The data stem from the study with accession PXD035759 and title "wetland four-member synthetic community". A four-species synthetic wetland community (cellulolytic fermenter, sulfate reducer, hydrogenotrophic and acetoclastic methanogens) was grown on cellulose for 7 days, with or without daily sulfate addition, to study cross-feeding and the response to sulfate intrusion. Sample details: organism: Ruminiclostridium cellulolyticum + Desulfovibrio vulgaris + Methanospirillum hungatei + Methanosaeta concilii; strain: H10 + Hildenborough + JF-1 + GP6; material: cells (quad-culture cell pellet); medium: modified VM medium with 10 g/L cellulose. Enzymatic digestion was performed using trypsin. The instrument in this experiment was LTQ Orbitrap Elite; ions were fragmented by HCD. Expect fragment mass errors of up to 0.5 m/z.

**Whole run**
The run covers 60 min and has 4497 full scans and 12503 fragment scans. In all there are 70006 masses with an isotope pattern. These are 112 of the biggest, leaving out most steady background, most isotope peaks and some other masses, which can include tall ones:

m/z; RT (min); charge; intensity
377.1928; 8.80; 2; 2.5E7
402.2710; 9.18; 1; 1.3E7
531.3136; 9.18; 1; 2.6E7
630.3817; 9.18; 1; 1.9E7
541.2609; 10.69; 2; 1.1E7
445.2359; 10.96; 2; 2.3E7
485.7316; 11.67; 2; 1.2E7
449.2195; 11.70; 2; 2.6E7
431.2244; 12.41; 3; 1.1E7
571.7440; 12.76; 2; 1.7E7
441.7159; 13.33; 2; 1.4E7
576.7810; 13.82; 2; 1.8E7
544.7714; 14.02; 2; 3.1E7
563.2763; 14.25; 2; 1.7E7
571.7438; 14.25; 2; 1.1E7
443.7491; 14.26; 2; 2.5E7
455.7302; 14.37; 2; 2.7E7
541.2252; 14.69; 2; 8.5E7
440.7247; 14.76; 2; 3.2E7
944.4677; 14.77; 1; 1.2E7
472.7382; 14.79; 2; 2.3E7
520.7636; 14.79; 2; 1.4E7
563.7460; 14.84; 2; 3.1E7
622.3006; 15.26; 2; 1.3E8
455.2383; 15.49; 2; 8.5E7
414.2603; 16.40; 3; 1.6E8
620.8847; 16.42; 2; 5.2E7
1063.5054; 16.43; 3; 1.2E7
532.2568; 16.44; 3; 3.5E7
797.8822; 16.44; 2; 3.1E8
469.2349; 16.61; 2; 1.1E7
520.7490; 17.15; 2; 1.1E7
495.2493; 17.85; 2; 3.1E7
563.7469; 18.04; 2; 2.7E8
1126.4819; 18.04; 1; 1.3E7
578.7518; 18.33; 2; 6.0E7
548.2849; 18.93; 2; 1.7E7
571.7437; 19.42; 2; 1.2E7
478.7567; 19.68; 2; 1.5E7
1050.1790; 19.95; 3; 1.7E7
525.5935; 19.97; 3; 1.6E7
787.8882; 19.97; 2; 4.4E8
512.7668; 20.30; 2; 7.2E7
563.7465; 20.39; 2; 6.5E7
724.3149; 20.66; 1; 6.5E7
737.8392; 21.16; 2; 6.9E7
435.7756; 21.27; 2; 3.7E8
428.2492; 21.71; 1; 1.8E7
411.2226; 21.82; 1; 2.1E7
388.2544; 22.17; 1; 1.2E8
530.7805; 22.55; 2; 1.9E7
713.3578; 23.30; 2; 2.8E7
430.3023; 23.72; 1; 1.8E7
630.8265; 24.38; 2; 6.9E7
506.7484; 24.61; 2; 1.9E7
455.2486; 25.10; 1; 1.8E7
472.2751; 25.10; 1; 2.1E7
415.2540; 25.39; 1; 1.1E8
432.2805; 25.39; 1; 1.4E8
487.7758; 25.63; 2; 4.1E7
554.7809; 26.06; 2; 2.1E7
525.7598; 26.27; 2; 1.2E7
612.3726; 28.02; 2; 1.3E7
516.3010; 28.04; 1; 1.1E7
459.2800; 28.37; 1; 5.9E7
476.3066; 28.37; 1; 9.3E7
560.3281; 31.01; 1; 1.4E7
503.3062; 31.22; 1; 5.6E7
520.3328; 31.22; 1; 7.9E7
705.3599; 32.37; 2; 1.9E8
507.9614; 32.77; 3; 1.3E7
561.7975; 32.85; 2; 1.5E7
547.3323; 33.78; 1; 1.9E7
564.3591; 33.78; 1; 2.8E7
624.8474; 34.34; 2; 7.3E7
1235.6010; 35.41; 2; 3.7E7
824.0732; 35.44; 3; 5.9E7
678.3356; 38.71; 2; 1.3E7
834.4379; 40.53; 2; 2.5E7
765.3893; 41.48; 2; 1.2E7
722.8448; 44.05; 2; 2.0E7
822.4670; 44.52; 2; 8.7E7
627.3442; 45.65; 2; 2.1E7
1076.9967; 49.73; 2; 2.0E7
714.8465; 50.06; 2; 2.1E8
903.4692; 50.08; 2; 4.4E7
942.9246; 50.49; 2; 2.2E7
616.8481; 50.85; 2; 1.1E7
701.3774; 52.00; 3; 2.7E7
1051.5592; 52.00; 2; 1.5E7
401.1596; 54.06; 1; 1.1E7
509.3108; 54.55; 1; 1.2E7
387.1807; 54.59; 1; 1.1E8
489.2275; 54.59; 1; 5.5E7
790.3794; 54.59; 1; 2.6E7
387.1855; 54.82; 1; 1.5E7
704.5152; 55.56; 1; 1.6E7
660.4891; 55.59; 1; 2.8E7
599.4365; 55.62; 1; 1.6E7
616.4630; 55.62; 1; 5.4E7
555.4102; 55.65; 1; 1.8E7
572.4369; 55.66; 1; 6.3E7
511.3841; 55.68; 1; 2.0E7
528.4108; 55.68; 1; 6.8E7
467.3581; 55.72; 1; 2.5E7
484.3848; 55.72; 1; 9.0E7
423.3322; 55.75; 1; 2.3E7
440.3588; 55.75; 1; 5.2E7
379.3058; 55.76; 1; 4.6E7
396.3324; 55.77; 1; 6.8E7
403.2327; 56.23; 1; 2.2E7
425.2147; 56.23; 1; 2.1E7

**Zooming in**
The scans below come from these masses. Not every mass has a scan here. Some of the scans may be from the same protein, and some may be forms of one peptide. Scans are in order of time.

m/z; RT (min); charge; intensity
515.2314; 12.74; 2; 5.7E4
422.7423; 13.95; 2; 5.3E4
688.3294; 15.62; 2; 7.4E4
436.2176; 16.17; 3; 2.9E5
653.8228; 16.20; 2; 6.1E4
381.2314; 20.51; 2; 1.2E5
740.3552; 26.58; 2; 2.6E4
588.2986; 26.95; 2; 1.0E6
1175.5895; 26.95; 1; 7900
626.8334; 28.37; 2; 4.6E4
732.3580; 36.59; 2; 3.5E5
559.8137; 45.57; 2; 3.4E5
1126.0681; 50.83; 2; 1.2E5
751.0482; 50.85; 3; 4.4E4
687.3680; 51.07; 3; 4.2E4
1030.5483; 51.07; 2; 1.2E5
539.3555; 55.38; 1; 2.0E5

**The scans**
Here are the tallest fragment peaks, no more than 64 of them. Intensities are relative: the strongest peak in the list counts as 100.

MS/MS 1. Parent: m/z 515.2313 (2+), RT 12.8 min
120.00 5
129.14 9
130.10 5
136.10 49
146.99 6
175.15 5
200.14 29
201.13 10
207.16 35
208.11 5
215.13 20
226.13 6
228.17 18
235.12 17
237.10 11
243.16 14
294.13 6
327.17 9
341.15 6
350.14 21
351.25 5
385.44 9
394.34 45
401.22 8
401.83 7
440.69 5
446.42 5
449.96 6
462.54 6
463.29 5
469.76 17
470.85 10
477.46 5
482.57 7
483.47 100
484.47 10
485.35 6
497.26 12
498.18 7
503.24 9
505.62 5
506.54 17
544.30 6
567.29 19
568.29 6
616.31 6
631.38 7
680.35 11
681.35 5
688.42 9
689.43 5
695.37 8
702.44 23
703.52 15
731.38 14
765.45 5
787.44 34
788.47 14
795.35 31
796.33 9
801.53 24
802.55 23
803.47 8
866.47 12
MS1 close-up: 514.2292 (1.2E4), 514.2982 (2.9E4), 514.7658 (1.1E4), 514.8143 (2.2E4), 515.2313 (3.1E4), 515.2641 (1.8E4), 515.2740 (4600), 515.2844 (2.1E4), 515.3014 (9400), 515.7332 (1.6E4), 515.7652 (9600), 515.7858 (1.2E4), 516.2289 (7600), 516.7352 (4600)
Peptide matches:
#1 YADLGSEM[+15.9949]K 99%
Interpreted peaks:
- y1+ +K, 146.99
- y2+ +M[+15.9949], 294.13
- y5+ +GSE, 567.29
- y6+ +L, 680.35
- y7+ +D, 795.35
- y8+ +A, 866.47
- b2+ +YA, 235.12
- b3+ +D, 350.14
- b4+ +L, 463.29
- y1-H2O+, 129.14
- a2+, 207.16
- prec-H2O++, 506.54
- b3+ M+1, 351.25
- y5+ M+1, 568.29
- y6+ M+1, 681.35
- y7+ M+1, 796.33

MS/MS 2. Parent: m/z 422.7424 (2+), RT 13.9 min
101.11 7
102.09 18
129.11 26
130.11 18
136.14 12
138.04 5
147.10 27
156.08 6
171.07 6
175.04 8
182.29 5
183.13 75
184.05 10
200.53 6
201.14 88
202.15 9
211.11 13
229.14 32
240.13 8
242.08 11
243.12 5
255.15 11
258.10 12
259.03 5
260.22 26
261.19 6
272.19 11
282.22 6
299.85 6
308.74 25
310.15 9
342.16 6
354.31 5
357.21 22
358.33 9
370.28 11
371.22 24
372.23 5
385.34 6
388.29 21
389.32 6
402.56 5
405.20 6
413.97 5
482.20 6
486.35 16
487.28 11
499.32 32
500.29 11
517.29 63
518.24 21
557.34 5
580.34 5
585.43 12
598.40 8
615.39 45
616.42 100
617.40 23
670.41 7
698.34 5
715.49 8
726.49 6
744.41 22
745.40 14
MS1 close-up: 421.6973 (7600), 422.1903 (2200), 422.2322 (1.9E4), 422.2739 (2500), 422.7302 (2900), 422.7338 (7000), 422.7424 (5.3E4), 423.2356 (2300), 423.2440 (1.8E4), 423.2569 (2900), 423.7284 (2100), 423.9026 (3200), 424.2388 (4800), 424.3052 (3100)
Peptide matches:
#1 EVVEQLK 99%
Interpreted peaks:
- y1+ +K, 147.10
- y2+ +L, 260.22
- y3+ +Q, 388.29
- y4+ +E, 517.29
- y5+ +V, 616.42
- y5++, 308.74
- y6+ +V, 715.49
- b2+ +EV, 229.14
- b5+ +VEQ, 585.43
- b6+ +L, 698.34
- y1-H2O+, 129.11
- y3-H2O+, 370.28
- y3-NH3+, 371.22
- y5-H2O+, 598.40
- b2-H2O+, 211.11
- b3-H2O+, 310.15
- a1+, 102.09
- a2+, 201.14
- a5+, 557.34
- a6+, 670.41
- y3-NH3+ M+1, 372.23
- y3+ M+1, 389.32
- y4+ M+1, 518.24
- y5+ M+1, 617.40

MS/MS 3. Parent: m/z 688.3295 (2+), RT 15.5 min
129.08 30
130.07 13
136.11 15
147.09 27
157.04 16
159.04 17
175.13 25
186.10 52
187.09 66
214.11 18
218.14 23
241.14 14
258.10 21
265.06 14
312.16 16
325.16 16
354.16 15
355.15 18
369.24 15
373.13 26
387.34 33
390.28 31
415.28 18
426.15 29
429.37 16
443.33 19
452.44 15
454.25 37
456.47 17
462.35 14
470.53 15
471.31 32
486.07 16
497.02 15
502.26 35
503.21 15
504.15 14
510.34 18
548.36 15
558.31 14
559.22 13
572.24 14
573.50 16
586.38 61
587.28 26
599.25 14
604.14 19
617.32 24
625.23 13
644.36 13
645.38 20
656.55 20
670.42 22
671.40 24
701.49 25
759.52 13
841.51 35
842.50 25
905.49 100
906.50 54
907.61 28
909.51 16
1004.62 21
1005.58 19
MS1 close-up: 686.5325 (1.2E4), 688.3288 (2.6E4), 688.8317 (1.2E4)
Peptide matches:
#1 GEANVGM[+15.9949]DPVTAAK 99%
Interpreted peaks:
- y1+ +K, 147.09
- y2+ +A, 218.14
- y4+ +TA, 390.28
- y6+ +PV, 586.38
- y7+ +D, 701.49
- y9+ +GM[+15.9949], 905.49
- y10+ +V, 1004.62
- b2+ +GE, 187.09
- b3+ +A, 258.10
- b5+ +NV, 471.31
- y1-H2O+, 129.08
- b4-H2O+, 354.16
- b4-NH3+, 355.15
- b5-NH3+, 454.25
- b6-H2O+, 510.34
- a2+, 159.04
- a5+, 443.33
- y6+ M+1, 587.28
- y9+ M+1, 906.50

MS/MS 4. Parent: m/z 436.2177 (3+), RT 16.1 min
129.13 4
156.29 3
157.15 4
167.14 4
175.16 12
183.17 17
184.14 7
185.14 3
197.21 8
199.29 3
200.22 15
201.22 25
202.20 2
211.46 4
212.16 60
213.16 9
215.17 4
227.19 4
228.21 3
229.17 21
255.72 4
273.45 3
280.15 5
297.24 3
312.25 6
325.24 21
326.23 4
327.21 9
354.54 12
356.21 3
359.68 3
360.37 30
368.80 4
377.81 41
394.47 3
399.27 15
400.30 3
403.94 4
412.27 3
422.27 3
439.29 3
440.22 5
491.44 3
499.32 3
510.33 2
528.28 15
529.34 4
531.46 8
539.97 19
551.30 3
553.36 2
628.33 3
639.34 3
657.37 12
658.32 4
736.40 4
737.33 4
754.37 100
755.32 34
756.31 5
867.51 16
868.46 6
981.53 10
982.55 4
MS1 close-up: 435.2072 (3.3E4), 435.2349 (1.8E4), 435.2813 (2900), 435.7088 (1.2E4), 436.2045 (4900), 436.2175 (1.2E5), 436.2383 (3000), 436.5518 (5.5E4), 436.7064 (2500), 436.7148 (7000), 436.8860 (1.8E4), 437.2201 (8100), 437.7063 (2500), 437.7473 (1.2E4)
Peptide matches:
#1 IDPNLPEESHR 99%
Interpreted peaks:
- y1+ +R, 175.16
- y2+ +H, 312.25
- y3+ +S, 399.27
- y3++, 200.22
- y4+ +E, 528.28
- y5+ +E, 657.37
- y6+ +P, 754.37
- y6++, 377.81
- y7+ +L, 867.51
- y8+ +N, 981.53
- y8++, 491.44
- y9++ +P, 539.97
- y9+++, 360.37
- b2+ +ID, 229.17
- b4+ +PN, 440.22
- b5+ +L, 553.36
- y4-H2O+, 510.33
- y5-H2O+, 639.34
- y6-H2O+, 736.40
- y6-NH3+, 737.33
- b4-H2O+, 422.27
- a2+, 201.22
- y9-H2O+++ or y9-NH3+++, 354.54
- y3+ M+1, 400.30
- y4+ M+1, 529.34
- y5+ M+1, 658.32
- y6+ M+1, 755.32
- y7+ M+1, 868.46
- y8+ M+1, 982.55

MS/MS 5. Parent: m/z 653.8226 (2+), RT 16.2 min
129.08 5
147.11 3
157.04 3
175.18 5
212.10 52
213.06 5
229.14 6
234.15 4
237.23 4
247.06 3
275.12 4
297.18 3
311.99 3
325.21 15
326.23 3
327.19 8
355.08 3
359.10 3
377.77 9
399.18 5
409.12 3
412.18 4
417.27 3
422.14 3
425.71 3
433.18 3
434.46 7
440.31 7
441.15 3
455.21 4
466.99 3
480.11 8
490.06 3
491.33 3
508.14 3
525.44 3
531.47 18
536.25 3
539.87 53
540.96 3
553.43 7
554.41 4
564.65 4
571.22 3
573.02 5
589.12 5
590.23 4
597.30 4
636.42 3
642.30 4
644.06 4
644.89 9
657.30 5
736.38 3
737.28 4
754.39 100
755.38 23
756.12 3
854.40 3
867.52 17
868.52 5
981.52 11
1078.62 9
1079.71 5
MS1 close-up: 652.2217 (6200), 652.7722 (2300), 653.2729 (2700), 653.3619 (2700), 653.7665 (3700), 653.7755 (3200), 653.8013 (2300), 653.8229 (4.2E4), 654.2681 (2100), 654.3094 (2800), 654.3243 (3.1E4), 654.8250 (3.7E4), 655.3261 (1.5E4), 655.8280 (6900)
Same neutral mass as scan 4, at another charge and at about the same time. Shared peaks include that scan's y3+, y5+, y6+, y6++, y7+, y8+, y8++ and y9++.
Peptide matches:
#1 IDPNLPEESHR 99%
Interpreted peaks:
- y1+ +R, 175.18
- y3+ +SH, 399.18
- y5+ +EE, 657.30
- y6+ +P, 754.39
- y6++, 377.77
- y7+ +L, 867.52
- y8+ +N, 981.52
- y8++, 491.33
- y9+ +P, 1078.62
- y9++, 539.87
- y10++ +D, 597.30
- b2+ +ID, 229.14
- b3+ +P, 326.23
- b4+ +N, 440.31
- b5+ +L, 553.43
- y6-H2O+, 736.38
- b5-NH3+, 536.25
- a4+, 412.18
- prec-H2O++, 644.89
- y6+ M+1, 755.38
- y7+ M+1, 868.52
- y9+ M+1, 1079.71

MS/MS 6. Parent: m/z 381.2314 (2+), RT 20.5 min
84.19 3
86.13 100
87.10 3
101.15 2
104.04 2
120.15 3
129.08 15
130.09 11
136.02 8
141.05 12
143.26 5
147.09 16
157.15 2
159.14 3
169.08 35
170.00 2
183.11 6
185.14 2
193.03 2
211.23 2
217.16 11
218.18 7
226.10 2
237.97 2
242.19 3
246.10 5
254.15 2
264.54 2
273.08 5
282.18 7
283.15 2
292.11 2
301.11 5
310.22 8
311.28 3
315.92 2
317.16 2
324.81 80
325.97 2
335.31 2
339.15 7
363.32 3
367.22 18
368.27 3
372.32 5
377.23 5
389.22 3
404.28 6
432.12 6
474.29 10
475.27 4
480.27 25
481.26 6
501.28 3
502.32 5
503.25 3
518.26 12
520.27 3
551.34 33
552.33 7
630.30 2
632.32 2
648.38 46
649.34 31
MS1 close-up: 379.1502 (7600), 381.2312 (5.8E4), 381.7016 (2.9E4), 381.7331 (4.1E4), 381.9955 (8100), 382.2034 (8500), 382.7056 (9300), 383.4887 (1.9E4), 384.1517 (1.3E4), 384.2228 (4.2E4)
Peptide matches:
#1 IPALGYK 99%
Interpreted peaks:
- y1+ +K, 147.09
- y2+ +Y, 310.22
- y3+ +G, 367.22
- y4+ +L, 480.27
- y5+ +A, 551.34
- y6+ +P, 648.38
- y6++, 324.81
- b2+ +IP, 211.23
- b3+ +A, 282.18
- y1-H2O+, 129.08
- b4-H2O+, 377.23
- a2+, 183.11
- Imm-Y, 136.02
- y3+ M+1, 368.27
- y4+ M+1, 481.26
- y5+ M+1, 552.33

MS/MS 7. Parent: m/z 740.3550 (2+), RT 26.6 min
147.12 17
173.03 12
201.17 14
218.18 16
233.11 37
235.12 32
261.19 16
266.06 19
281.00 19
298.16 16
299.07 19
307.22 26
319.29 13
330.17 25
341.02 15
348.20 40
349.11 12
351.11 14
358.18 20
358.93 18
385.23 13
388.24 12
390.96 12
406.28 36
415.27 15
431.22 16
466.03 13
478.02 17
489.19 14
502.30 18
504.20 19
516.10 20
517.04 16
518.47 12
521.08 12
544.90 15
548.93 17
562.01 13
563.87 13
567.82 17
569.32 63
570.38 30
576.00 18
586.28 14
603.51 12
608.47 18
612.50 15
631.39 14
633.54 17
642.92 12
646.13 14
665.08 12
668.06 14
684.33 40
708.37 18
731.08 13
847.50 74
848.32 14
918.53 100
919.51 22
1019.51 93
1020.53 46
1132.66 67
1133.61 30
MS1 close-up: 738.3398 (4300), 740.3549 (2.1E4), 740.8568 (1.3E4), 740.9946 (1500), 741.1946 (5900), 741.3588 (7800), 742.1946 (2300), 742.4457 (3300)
Peptide matches:
#1 ISM[+15.9949]LTAYDYSTAK 99%
Interpreted peaks:
- y1+ +K, 147.12
- y2+ +A, 218.18
- y3+ +T, 319.29
- y4+ +S, 406.28
- y5+ +Y, 569.32
- y6+ +D, 684.33
- y7+ +Y, 847.50
- y8+ +A, 918.53
- y9+ +T, 1019.51
- y10+ +L, 1132.66
- b2+ +IS, 201.17
- b3+ +M[+15.9949], 348.20
- y4-H2O+, 388.24
- b3-H2O+, 330.17
- y5+ M+1, 570.38
- y7+ M+1, 848.32
- y8+ M+1, 919.51
- y9+ M+1, 1020.53
- y10+ M+1, 1133.61

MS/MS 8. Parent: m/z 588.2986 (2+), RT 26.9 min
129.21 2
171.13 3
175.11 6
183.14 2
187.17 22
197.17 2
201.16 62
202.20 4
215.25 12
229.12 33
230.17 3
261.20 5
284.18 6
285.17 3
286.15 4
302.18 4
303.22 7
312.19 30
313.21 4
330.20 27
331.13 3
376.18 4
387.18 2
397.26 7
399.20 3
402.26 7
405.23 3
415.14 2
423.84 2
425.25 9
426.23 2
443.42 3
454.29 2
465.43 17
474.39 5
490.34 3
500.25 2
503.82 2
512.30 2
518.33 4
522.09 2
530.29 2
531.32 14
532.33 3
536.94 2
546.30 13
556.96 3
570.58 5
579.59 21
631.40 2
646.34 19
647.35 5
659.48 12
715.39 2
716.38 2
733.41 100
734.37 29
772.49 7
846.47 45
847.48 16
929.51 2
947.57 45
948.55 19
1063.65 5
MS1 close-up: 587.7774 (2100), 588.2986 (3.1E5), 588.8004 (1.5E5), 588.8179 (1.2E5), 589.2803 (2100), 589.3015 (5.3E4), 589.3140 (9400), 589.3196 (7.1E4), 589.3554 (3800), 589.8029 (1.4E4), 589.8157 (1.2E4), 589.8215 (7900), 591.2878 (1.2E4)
Peptide matches:
#1 DLTLSDEVQR 99%
Interpreted peaks:
- y1+ +R, 175.11
- y2+ +Q, 303.22
- y3+ +V, 402.26
- y4+ +E, 531.32
- y5+ +D, 646.34
- y6+ +S, 733.41
- y7+ +L, 846.47
- y7++, 423.84
- y8+ +T, 947.57
- y8++, 474.39
- b2+ +DL, 229.12
- b3+ +T, 330.20
- b4+ +L, 443.42
- b5+ +S, 530.29
- y2-NH3+, 286.15
- y6-H2O+, 715.39
- y6-NH3+, 716.38
- y8-H2O+, 929.51
- y8-H2O++, 465.43
- b3-H2O+, 312.19
- b4-H2O+, 425.25
- b5-H2O+, 512.30
- a2+, 201.16
- a3+, 302.18
- prec-H2O++, 579.59
- y4+ M+1, 532.33
- y5+ M+1, 647.35
- y6+ M+1, 734.37
- y7+ M+1, 847.48
- y8+ M+1, 948.55

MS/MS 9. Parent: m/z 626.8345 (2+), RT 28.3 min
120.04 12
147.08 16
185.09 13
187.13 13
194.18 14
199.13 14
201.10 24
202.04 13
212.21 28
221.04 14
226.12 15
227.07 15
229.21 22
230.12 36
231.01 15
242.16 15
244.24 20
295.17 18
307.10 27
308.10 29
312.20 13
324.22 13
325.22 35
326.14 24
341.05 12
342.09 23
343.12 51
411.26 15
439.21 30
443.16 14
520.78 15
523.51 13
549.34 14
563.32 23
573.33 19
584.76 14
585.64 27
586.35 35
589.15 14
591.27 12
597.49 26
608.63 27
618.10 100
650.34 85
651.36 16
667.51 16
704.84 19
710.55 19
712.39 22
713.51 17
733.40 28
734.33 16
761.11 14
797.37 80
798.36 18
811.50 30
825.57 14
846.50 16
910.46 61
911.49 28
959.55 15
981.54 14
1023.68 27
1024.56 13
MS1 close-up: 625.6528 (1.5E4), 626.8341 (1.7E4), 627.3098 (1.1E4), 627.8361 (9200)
Peptide matches:
#1 QTILFSATM[+15.9949]PK 99%
Interpreted peaks:
- y1+ +K, 147.08
- y2+ +P, 244.24
- y5+ +ATM[+15.9949], 563.32
- y6+ +S, 650.34
- y7+ +F, 797.37
- y8+ +L, 910.46
- y9+ +I, 1023.68
- b2+ +QT, 230.12
- b3+ +I, 343.12
- y2-H2O+, 226.12
- b3-H2O+, 325.22
- b4-NH3+, 439.21
- b5-NH3+, 586.35
- a9+, 981.54
- prec-H2O++, 618.10
- Imm-F, 120.04
- y6+ M+1, 651.36
- y7+ M+1, 798.36
- y8+ M+1, 911.49
- y9+ M+1, 1024.56

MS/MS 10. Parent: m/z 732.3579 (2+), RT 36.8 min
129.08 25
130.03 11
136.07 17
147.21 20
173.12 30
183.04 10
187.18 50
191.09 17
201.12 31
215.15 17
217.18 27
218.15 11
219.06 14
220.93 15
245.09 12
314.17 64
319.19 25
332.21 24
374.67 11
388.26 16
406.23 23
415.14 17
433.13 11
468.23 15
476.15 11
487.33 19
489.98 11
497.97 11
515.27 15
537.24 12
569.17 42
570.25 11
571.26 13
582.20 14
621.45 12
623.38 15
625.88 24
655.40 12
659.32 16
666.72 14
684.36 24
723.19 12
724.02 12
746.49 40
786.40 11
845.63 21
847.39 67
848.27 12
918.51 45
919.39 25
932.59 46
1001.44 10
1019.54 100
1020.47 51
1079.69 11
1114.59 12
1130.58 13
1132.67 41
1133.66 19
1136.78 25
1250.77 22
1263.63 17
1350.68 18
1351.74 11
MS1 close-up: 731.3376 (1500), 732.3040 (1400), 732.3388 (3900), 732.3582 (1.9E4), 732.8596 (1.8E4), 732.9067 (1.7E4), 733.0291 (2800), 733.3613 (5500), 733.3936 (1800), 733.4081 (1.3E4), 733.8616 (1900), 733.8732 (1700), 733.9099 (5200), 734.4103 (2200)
Relative to scan 7, the neutral mass is about 15.99 Da lighter. The peaks in common include that scan's y3+, y4+, y5+, y6+, y7+, y8+, y9+ and y10+. Moved by the same mass: scan 7's b3+ to 332.21.
Peptide matches:
#1 ISMLTAYDYSTAK 99%
Interpreted peaks:
- y1+ +K, 147.21
- y2+ +A, 218.15
- y3+ +T, 319.19
- y4+ +S, 406.23
- y5+ +Y, 569.17
- y6+ +D, 684.36
- y7+ +Y, 847.39
- y8+ +A, 918.51
- y9+ +T, 1019.54
- y10+ +L, 1132.67
- y11+ +M, 1263.63
- y12+ +S, 1350.68
- b2+ +IS, 201.12
- b3+ +M, 332.21
- y1-H2O+, 129.08
- y4-H2O+, 388.26
- y10-H2O+, 1114.59
- b3-H2O+, 314.17
- a2+, 173.12
- Imm-Y, 136.07
- y5+ M+1, 570.25
- y7+ M+1, 848.27
- y8+ M+1, 919.39
- y9+ M+1, 1020.47
- y10+ M+1, 1133.66
- y12+ M+1, 1351.74

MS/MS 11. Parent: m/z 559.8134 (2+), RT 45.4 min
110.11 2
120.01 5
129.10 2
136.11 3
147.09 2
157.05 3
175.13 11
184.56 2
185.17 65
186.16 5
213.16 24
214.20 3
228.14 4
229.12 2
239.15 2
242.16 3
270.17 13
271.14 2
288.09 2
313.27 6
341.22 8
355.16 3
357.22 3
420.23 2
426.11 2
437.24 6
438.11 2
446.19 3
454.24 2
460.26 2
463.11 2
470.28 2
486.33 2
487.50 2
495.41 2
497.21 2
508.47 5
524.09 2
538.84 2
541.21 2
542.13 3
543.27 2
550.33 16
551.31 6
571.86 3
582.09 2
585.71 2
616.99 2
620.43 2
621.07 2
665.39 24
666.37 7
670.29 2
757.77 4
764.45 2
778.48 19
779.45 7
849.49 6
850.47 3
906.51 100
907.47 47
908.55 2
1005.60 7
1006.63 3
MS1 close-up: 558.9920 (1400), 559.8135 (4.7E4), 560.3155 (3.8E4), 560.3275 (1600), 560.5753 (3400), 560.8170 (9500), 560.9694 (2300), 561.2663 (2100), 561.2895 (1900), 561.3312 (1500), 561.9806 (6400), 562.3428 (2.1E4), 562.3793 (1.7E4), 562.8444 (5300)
Peptide matches:
#1 LVGAIDIFDR 99%
Interpreted peaks:
- y1+ +R, 175.13
- y3+ +FD, 437.24
- y4+ +I, 550.33
- y5+ +D, 665.39
- y6+ +I, 778.48
- y7+ +A, 849.49
- y8+ +G, 906.51
- y9+ +V, 1005.60
- b2+ +LV, 213.16
- b3+ +G, 270.17
- b4+ +A, 341.22
- b5+ +I, 454.24
- y1-H2O+, 157.05
- a2+, 185.17
- a3+, 242.16
- a4+, 313.27
- y3+ M+1, 438.11
- y5+ M+1, 666.37
- y6+ M+1, 779.45
- y7+ M+1, 850.47
- y8+ M+1, 907.47
- y9+ M+1, 1006.63

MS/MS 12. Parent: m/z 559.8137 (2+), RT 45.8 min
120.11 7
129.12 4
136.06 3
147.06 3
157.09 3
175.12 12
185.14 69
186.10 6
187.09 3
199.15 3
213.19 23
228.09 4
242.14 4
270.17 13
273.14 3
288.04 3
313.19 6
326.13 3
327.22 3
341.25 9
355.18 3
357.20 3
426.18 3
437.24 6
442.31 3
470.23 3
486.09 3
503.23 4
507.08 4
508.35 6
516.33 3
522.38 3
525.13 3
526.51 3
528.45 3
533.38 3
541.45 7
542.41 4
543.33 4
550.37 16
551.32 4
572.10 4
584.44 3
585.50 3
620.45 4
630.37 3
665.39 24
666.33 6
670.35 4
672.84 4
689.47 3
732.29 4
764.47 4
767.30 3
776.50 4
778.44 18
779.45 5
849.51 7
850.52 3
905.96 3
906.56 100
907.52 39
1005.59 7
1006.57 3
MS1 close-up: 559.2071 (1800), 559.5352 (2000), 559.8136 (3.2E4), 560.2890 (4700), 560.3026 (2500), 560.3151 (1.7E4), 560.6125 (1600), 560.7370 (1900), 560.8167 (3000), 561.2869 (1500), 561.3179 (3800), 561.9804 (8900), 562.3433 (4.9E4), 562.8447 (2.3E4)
The same precursor as scan 11 and at about the same time. Recurring here: that scan's y1+, y3+, y4+, y5+, y6+, y7+, y8+ and y9+.
Peptide matches:
#1 LVGAIDIFDR 99%
Interpreted peaks:
- y1+ +R, 175.12
- y3+ +FD, 437.24
- y4+ +I, 550.37
- y5+ +D, 665.39
- y6+ +I, 778.44
- y7+ +A, 849.51
- y8+ +G, 906.56
- y9+ +V, 1005.59
- b2+ +LV, 213.19
- b3+ +G, 270.17
- b4+ +A, 341.25
- y2-NH3+, 273.14
- y4-NH3+, 533.38
- a2+, 185.14
- a3+, 242.14
- a4+, 313.19
- Imm-F, 120.11
- y5+ M+1, 666.33
- y6+ M+1, 779.45
- y7+ M+1, 850.52
- y8+ M+1, 907.52
- y9+ M+1, 1006.57

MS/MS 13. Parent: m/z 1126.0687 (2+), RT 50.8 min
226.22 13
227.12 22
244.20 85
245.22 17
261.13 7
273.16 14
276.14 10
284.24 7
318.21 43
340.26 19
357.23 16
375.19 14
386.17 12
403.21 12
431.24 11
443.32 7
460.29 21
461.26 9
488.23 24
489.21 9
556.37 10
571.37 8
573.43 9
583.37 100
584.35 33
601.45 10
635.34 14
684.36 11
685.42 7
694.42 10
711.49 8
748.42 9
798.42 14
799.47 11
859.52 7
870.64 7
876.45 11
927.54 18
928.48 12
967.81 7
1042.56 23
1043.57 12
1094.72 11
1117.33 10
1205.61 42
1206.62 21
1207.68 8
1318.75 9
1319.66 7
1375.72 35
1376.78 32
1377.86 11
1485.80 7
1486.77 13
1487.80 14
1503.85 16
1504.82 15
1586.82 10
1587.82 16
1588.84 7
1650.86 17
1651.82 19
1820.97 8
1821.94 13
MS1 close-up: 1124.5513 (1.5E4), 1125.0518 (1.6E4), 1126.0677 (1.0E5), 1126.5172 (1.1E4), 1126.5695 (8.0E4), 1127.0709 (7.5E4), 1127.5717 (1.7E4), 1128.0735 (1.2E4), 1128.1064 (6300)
Peptide matches:
#1 IGFLGLM[+15.9949]QGLYDESQPELPK 99%
Interpreted peaks:
- y2+ +PK, 244.20
- y3+ +L, 357.23
- y5+ +PE, 583.37
- y6+ +Q, 711.49
- y7+ +S, 798.42
- y8+ +E, 927.54
- y9+ +D, 1042.56
- y10+ +Y, 1205.61
- y11+ +L, 1318.75
- y12+ +G, 1375.72
- y13+ +Q, 1503.85
- y16+ +GLM[+15.9949], 1820.97
- y17++ +L, 967.81
- b3+ +IGF, 318.21
- b4+ +L, 431.24
- b5+ +G, 488.23
- b6+ +L, 601.45
- b7+ +M[+15.9949], 748.42
- b8+ +Q, 876.45
- y2-H2O+, 226.22
- y2-NH3+, 227.12
- y3-NH3+, 340.26
- y6-NH3+, 694.42
- y13-H2O+, 1485.80
- y13-NH3+, 1486.77
- b8-NH3+, 859.52
- a4+, 403.21
- a5+, 460.29
- a6+, 573.43
- y14+ or b15-H2O+, 1650.86
- prec-H2O++, 1117.33
- b5+ M+1, 489.21
- y5+ M+1, 584.35
- y8+ M+1, 928.48
- y9+ M+1, 1043.57
- y10+ M+1, 1206.62
- y11+ M+1, 1319.66
- y12+ M+1, 1376.78
- y13-NH3+ M+1, 1487.80
- y13+ M+1, 1504.82

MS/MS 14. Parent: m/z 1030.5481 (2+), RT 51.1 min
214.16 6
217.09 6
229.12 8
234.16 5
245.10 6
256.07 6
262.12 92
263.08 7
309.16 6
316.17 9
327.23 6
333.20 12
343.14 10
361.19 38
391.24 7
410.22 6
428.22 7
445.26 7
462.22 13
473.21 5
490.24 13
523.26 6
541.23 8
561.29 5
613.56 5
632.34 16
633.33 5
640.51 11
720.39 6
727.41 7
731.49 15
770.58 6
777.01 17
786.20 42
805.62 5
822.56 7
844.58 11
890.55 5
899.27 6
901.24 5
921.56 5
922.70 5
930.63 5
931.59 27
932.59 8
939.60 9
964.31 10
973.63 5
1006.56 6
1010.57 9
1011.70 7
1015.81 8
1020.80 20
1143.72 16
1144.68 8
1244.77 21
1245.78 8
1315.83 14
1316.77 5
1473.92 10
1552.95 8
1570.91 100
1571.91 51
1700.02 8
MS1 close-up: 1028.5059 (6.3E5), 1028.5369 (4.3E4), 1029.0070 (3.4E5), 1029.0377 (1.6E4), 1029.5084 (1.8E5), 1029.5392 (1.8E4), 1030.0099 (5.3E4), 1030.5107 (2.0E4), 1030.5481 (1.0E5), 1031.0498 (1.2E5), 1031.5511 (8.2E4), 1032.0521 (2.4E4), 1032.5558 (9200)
Peptide matches:
#1 FNVEPGTATLVSLVAVEGEK 99%
Interpreted peaks:
- y4+, 462.22
- y5+ +V, 561.29
- y6+ +A, 632.34
- y7+ +V, 731.49
- y8+ +L, 844.58
- y9+ +S, 931.59
- y11+ +LV, 1143.72
- y12+ +T, 1244.77
- y13+ +A, 1315.83
- y15+ +GT, 1473.92
- y16+ +P, 1570.91
- y16++, 786.20
- b2+ +FN, 262.12
- b3+ +V, 361.19
- b4+ +E, 490.24
- y3-NH3+, 316.17
- y4-NH3+, 445.26
- y16-H2O+, 1552.95
- y16-H2O++, 777.01
- b2-NH3+, 245.10
- b3-H2O+, 343.14
- b4-NH3+, 473.21
- b7-H2O+, 727.41
- a2+, 234.16
- y3+ or a3+, 333.20
- y6+ M+1, 633.33
- y9+ M+1, 932.59
- y11+ M+1, 1144.68
- y12+ M+1, 1245.78
- y13+ M+1, 1316.77
- y16+ M+1, 1571.91

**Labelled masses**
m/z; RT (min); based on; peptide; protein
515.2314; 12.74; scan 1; YADLGSEM[+15.9949]K; panB
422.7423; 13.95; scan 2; EVVEQLK; L-arabinose isomerase (B8I9D5)
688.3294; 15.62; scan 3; GEANVGM[+15.9949]DPVTAAK; OmpA family protein (Q72C62)
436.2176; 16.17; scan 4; IDPNLPEESHR; L-arabinose isomerase (B8I9D5)
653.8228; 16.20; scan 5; IDPNLPEESHR; L-arabinose isomerase (B8I9D5)
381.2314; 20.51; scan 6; IPALGYK; OmpA family protein (Q72C62)
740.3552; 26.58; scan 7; ISM[+15.9949]LTAYDYSTAK; panB
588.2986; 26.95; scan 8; DLTLSDEVQR; ATP-dependent RNA helicase CshA (B8I651)
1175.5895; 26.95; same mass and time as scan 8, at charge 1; DLTLSDEVQR; ATP-dependent RNA helicase CshA (B8I651)
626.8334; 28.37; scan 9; QTILFSATM[+15.9949]PK; ATP-dependent RNA helicase CshA (B8I651)
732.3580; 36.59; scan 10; ISMLTAYDYSTAK; panB
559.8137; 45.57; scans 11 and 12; LVGAIDIFDR; ATP-dependent RNA helicase CshA (B8I651)
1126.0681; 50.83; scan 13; IGFLGLM[+15.9949]QGLYDESQPELPK; L-arabinose isomerase (B8I9D5)
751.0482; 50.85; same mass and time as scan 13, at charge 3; IGFLGLM[+15.9949]QGLYDESQPELPK; L-arabinose isomerase (B8I9D5)
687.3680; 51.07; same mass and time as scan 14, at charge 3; FNVEPGTATLVSLVAVEGEK; L-arabinose isomerase (B8I9D5)
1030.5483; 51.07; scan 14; FNVEPGTATLVSLVAVEGEK; L-arabinose isomerase (B8I9D5)
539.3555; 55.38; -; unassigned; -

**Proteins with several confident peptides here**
- Scans 1, 7 and 10: 2 peptides of 3-methyl-2-oxobutanoate hydroxymethyltransferase (panB, B8I2Z4). These scans cover residues 25-37 and 241-249 of its 287 residues.
- Scans 2, 4, 5, 13 and 14: 4 peptides of L-arabinose isomerase (Ccel_1033, B8I9D5). These scans cover residues 9-28, 36-42, 235-245 and 373-392 of its 465 residues.
- Scans 3 and 6: 2 peptides of OmpA family protein (DVU_1422, Q72C62, Nitratidesulfovibrio vulgaris). These scans cover residues 86-92 and 161-174 of its 357 residues.
- Scans 8, 9, 11 and 12: 3 peptides of ATP-dependent RNA helicase CshA (Ccel_2488, B8I651). These scans cover residues 8-17, 180-190 and 495-504 of its 565 residues.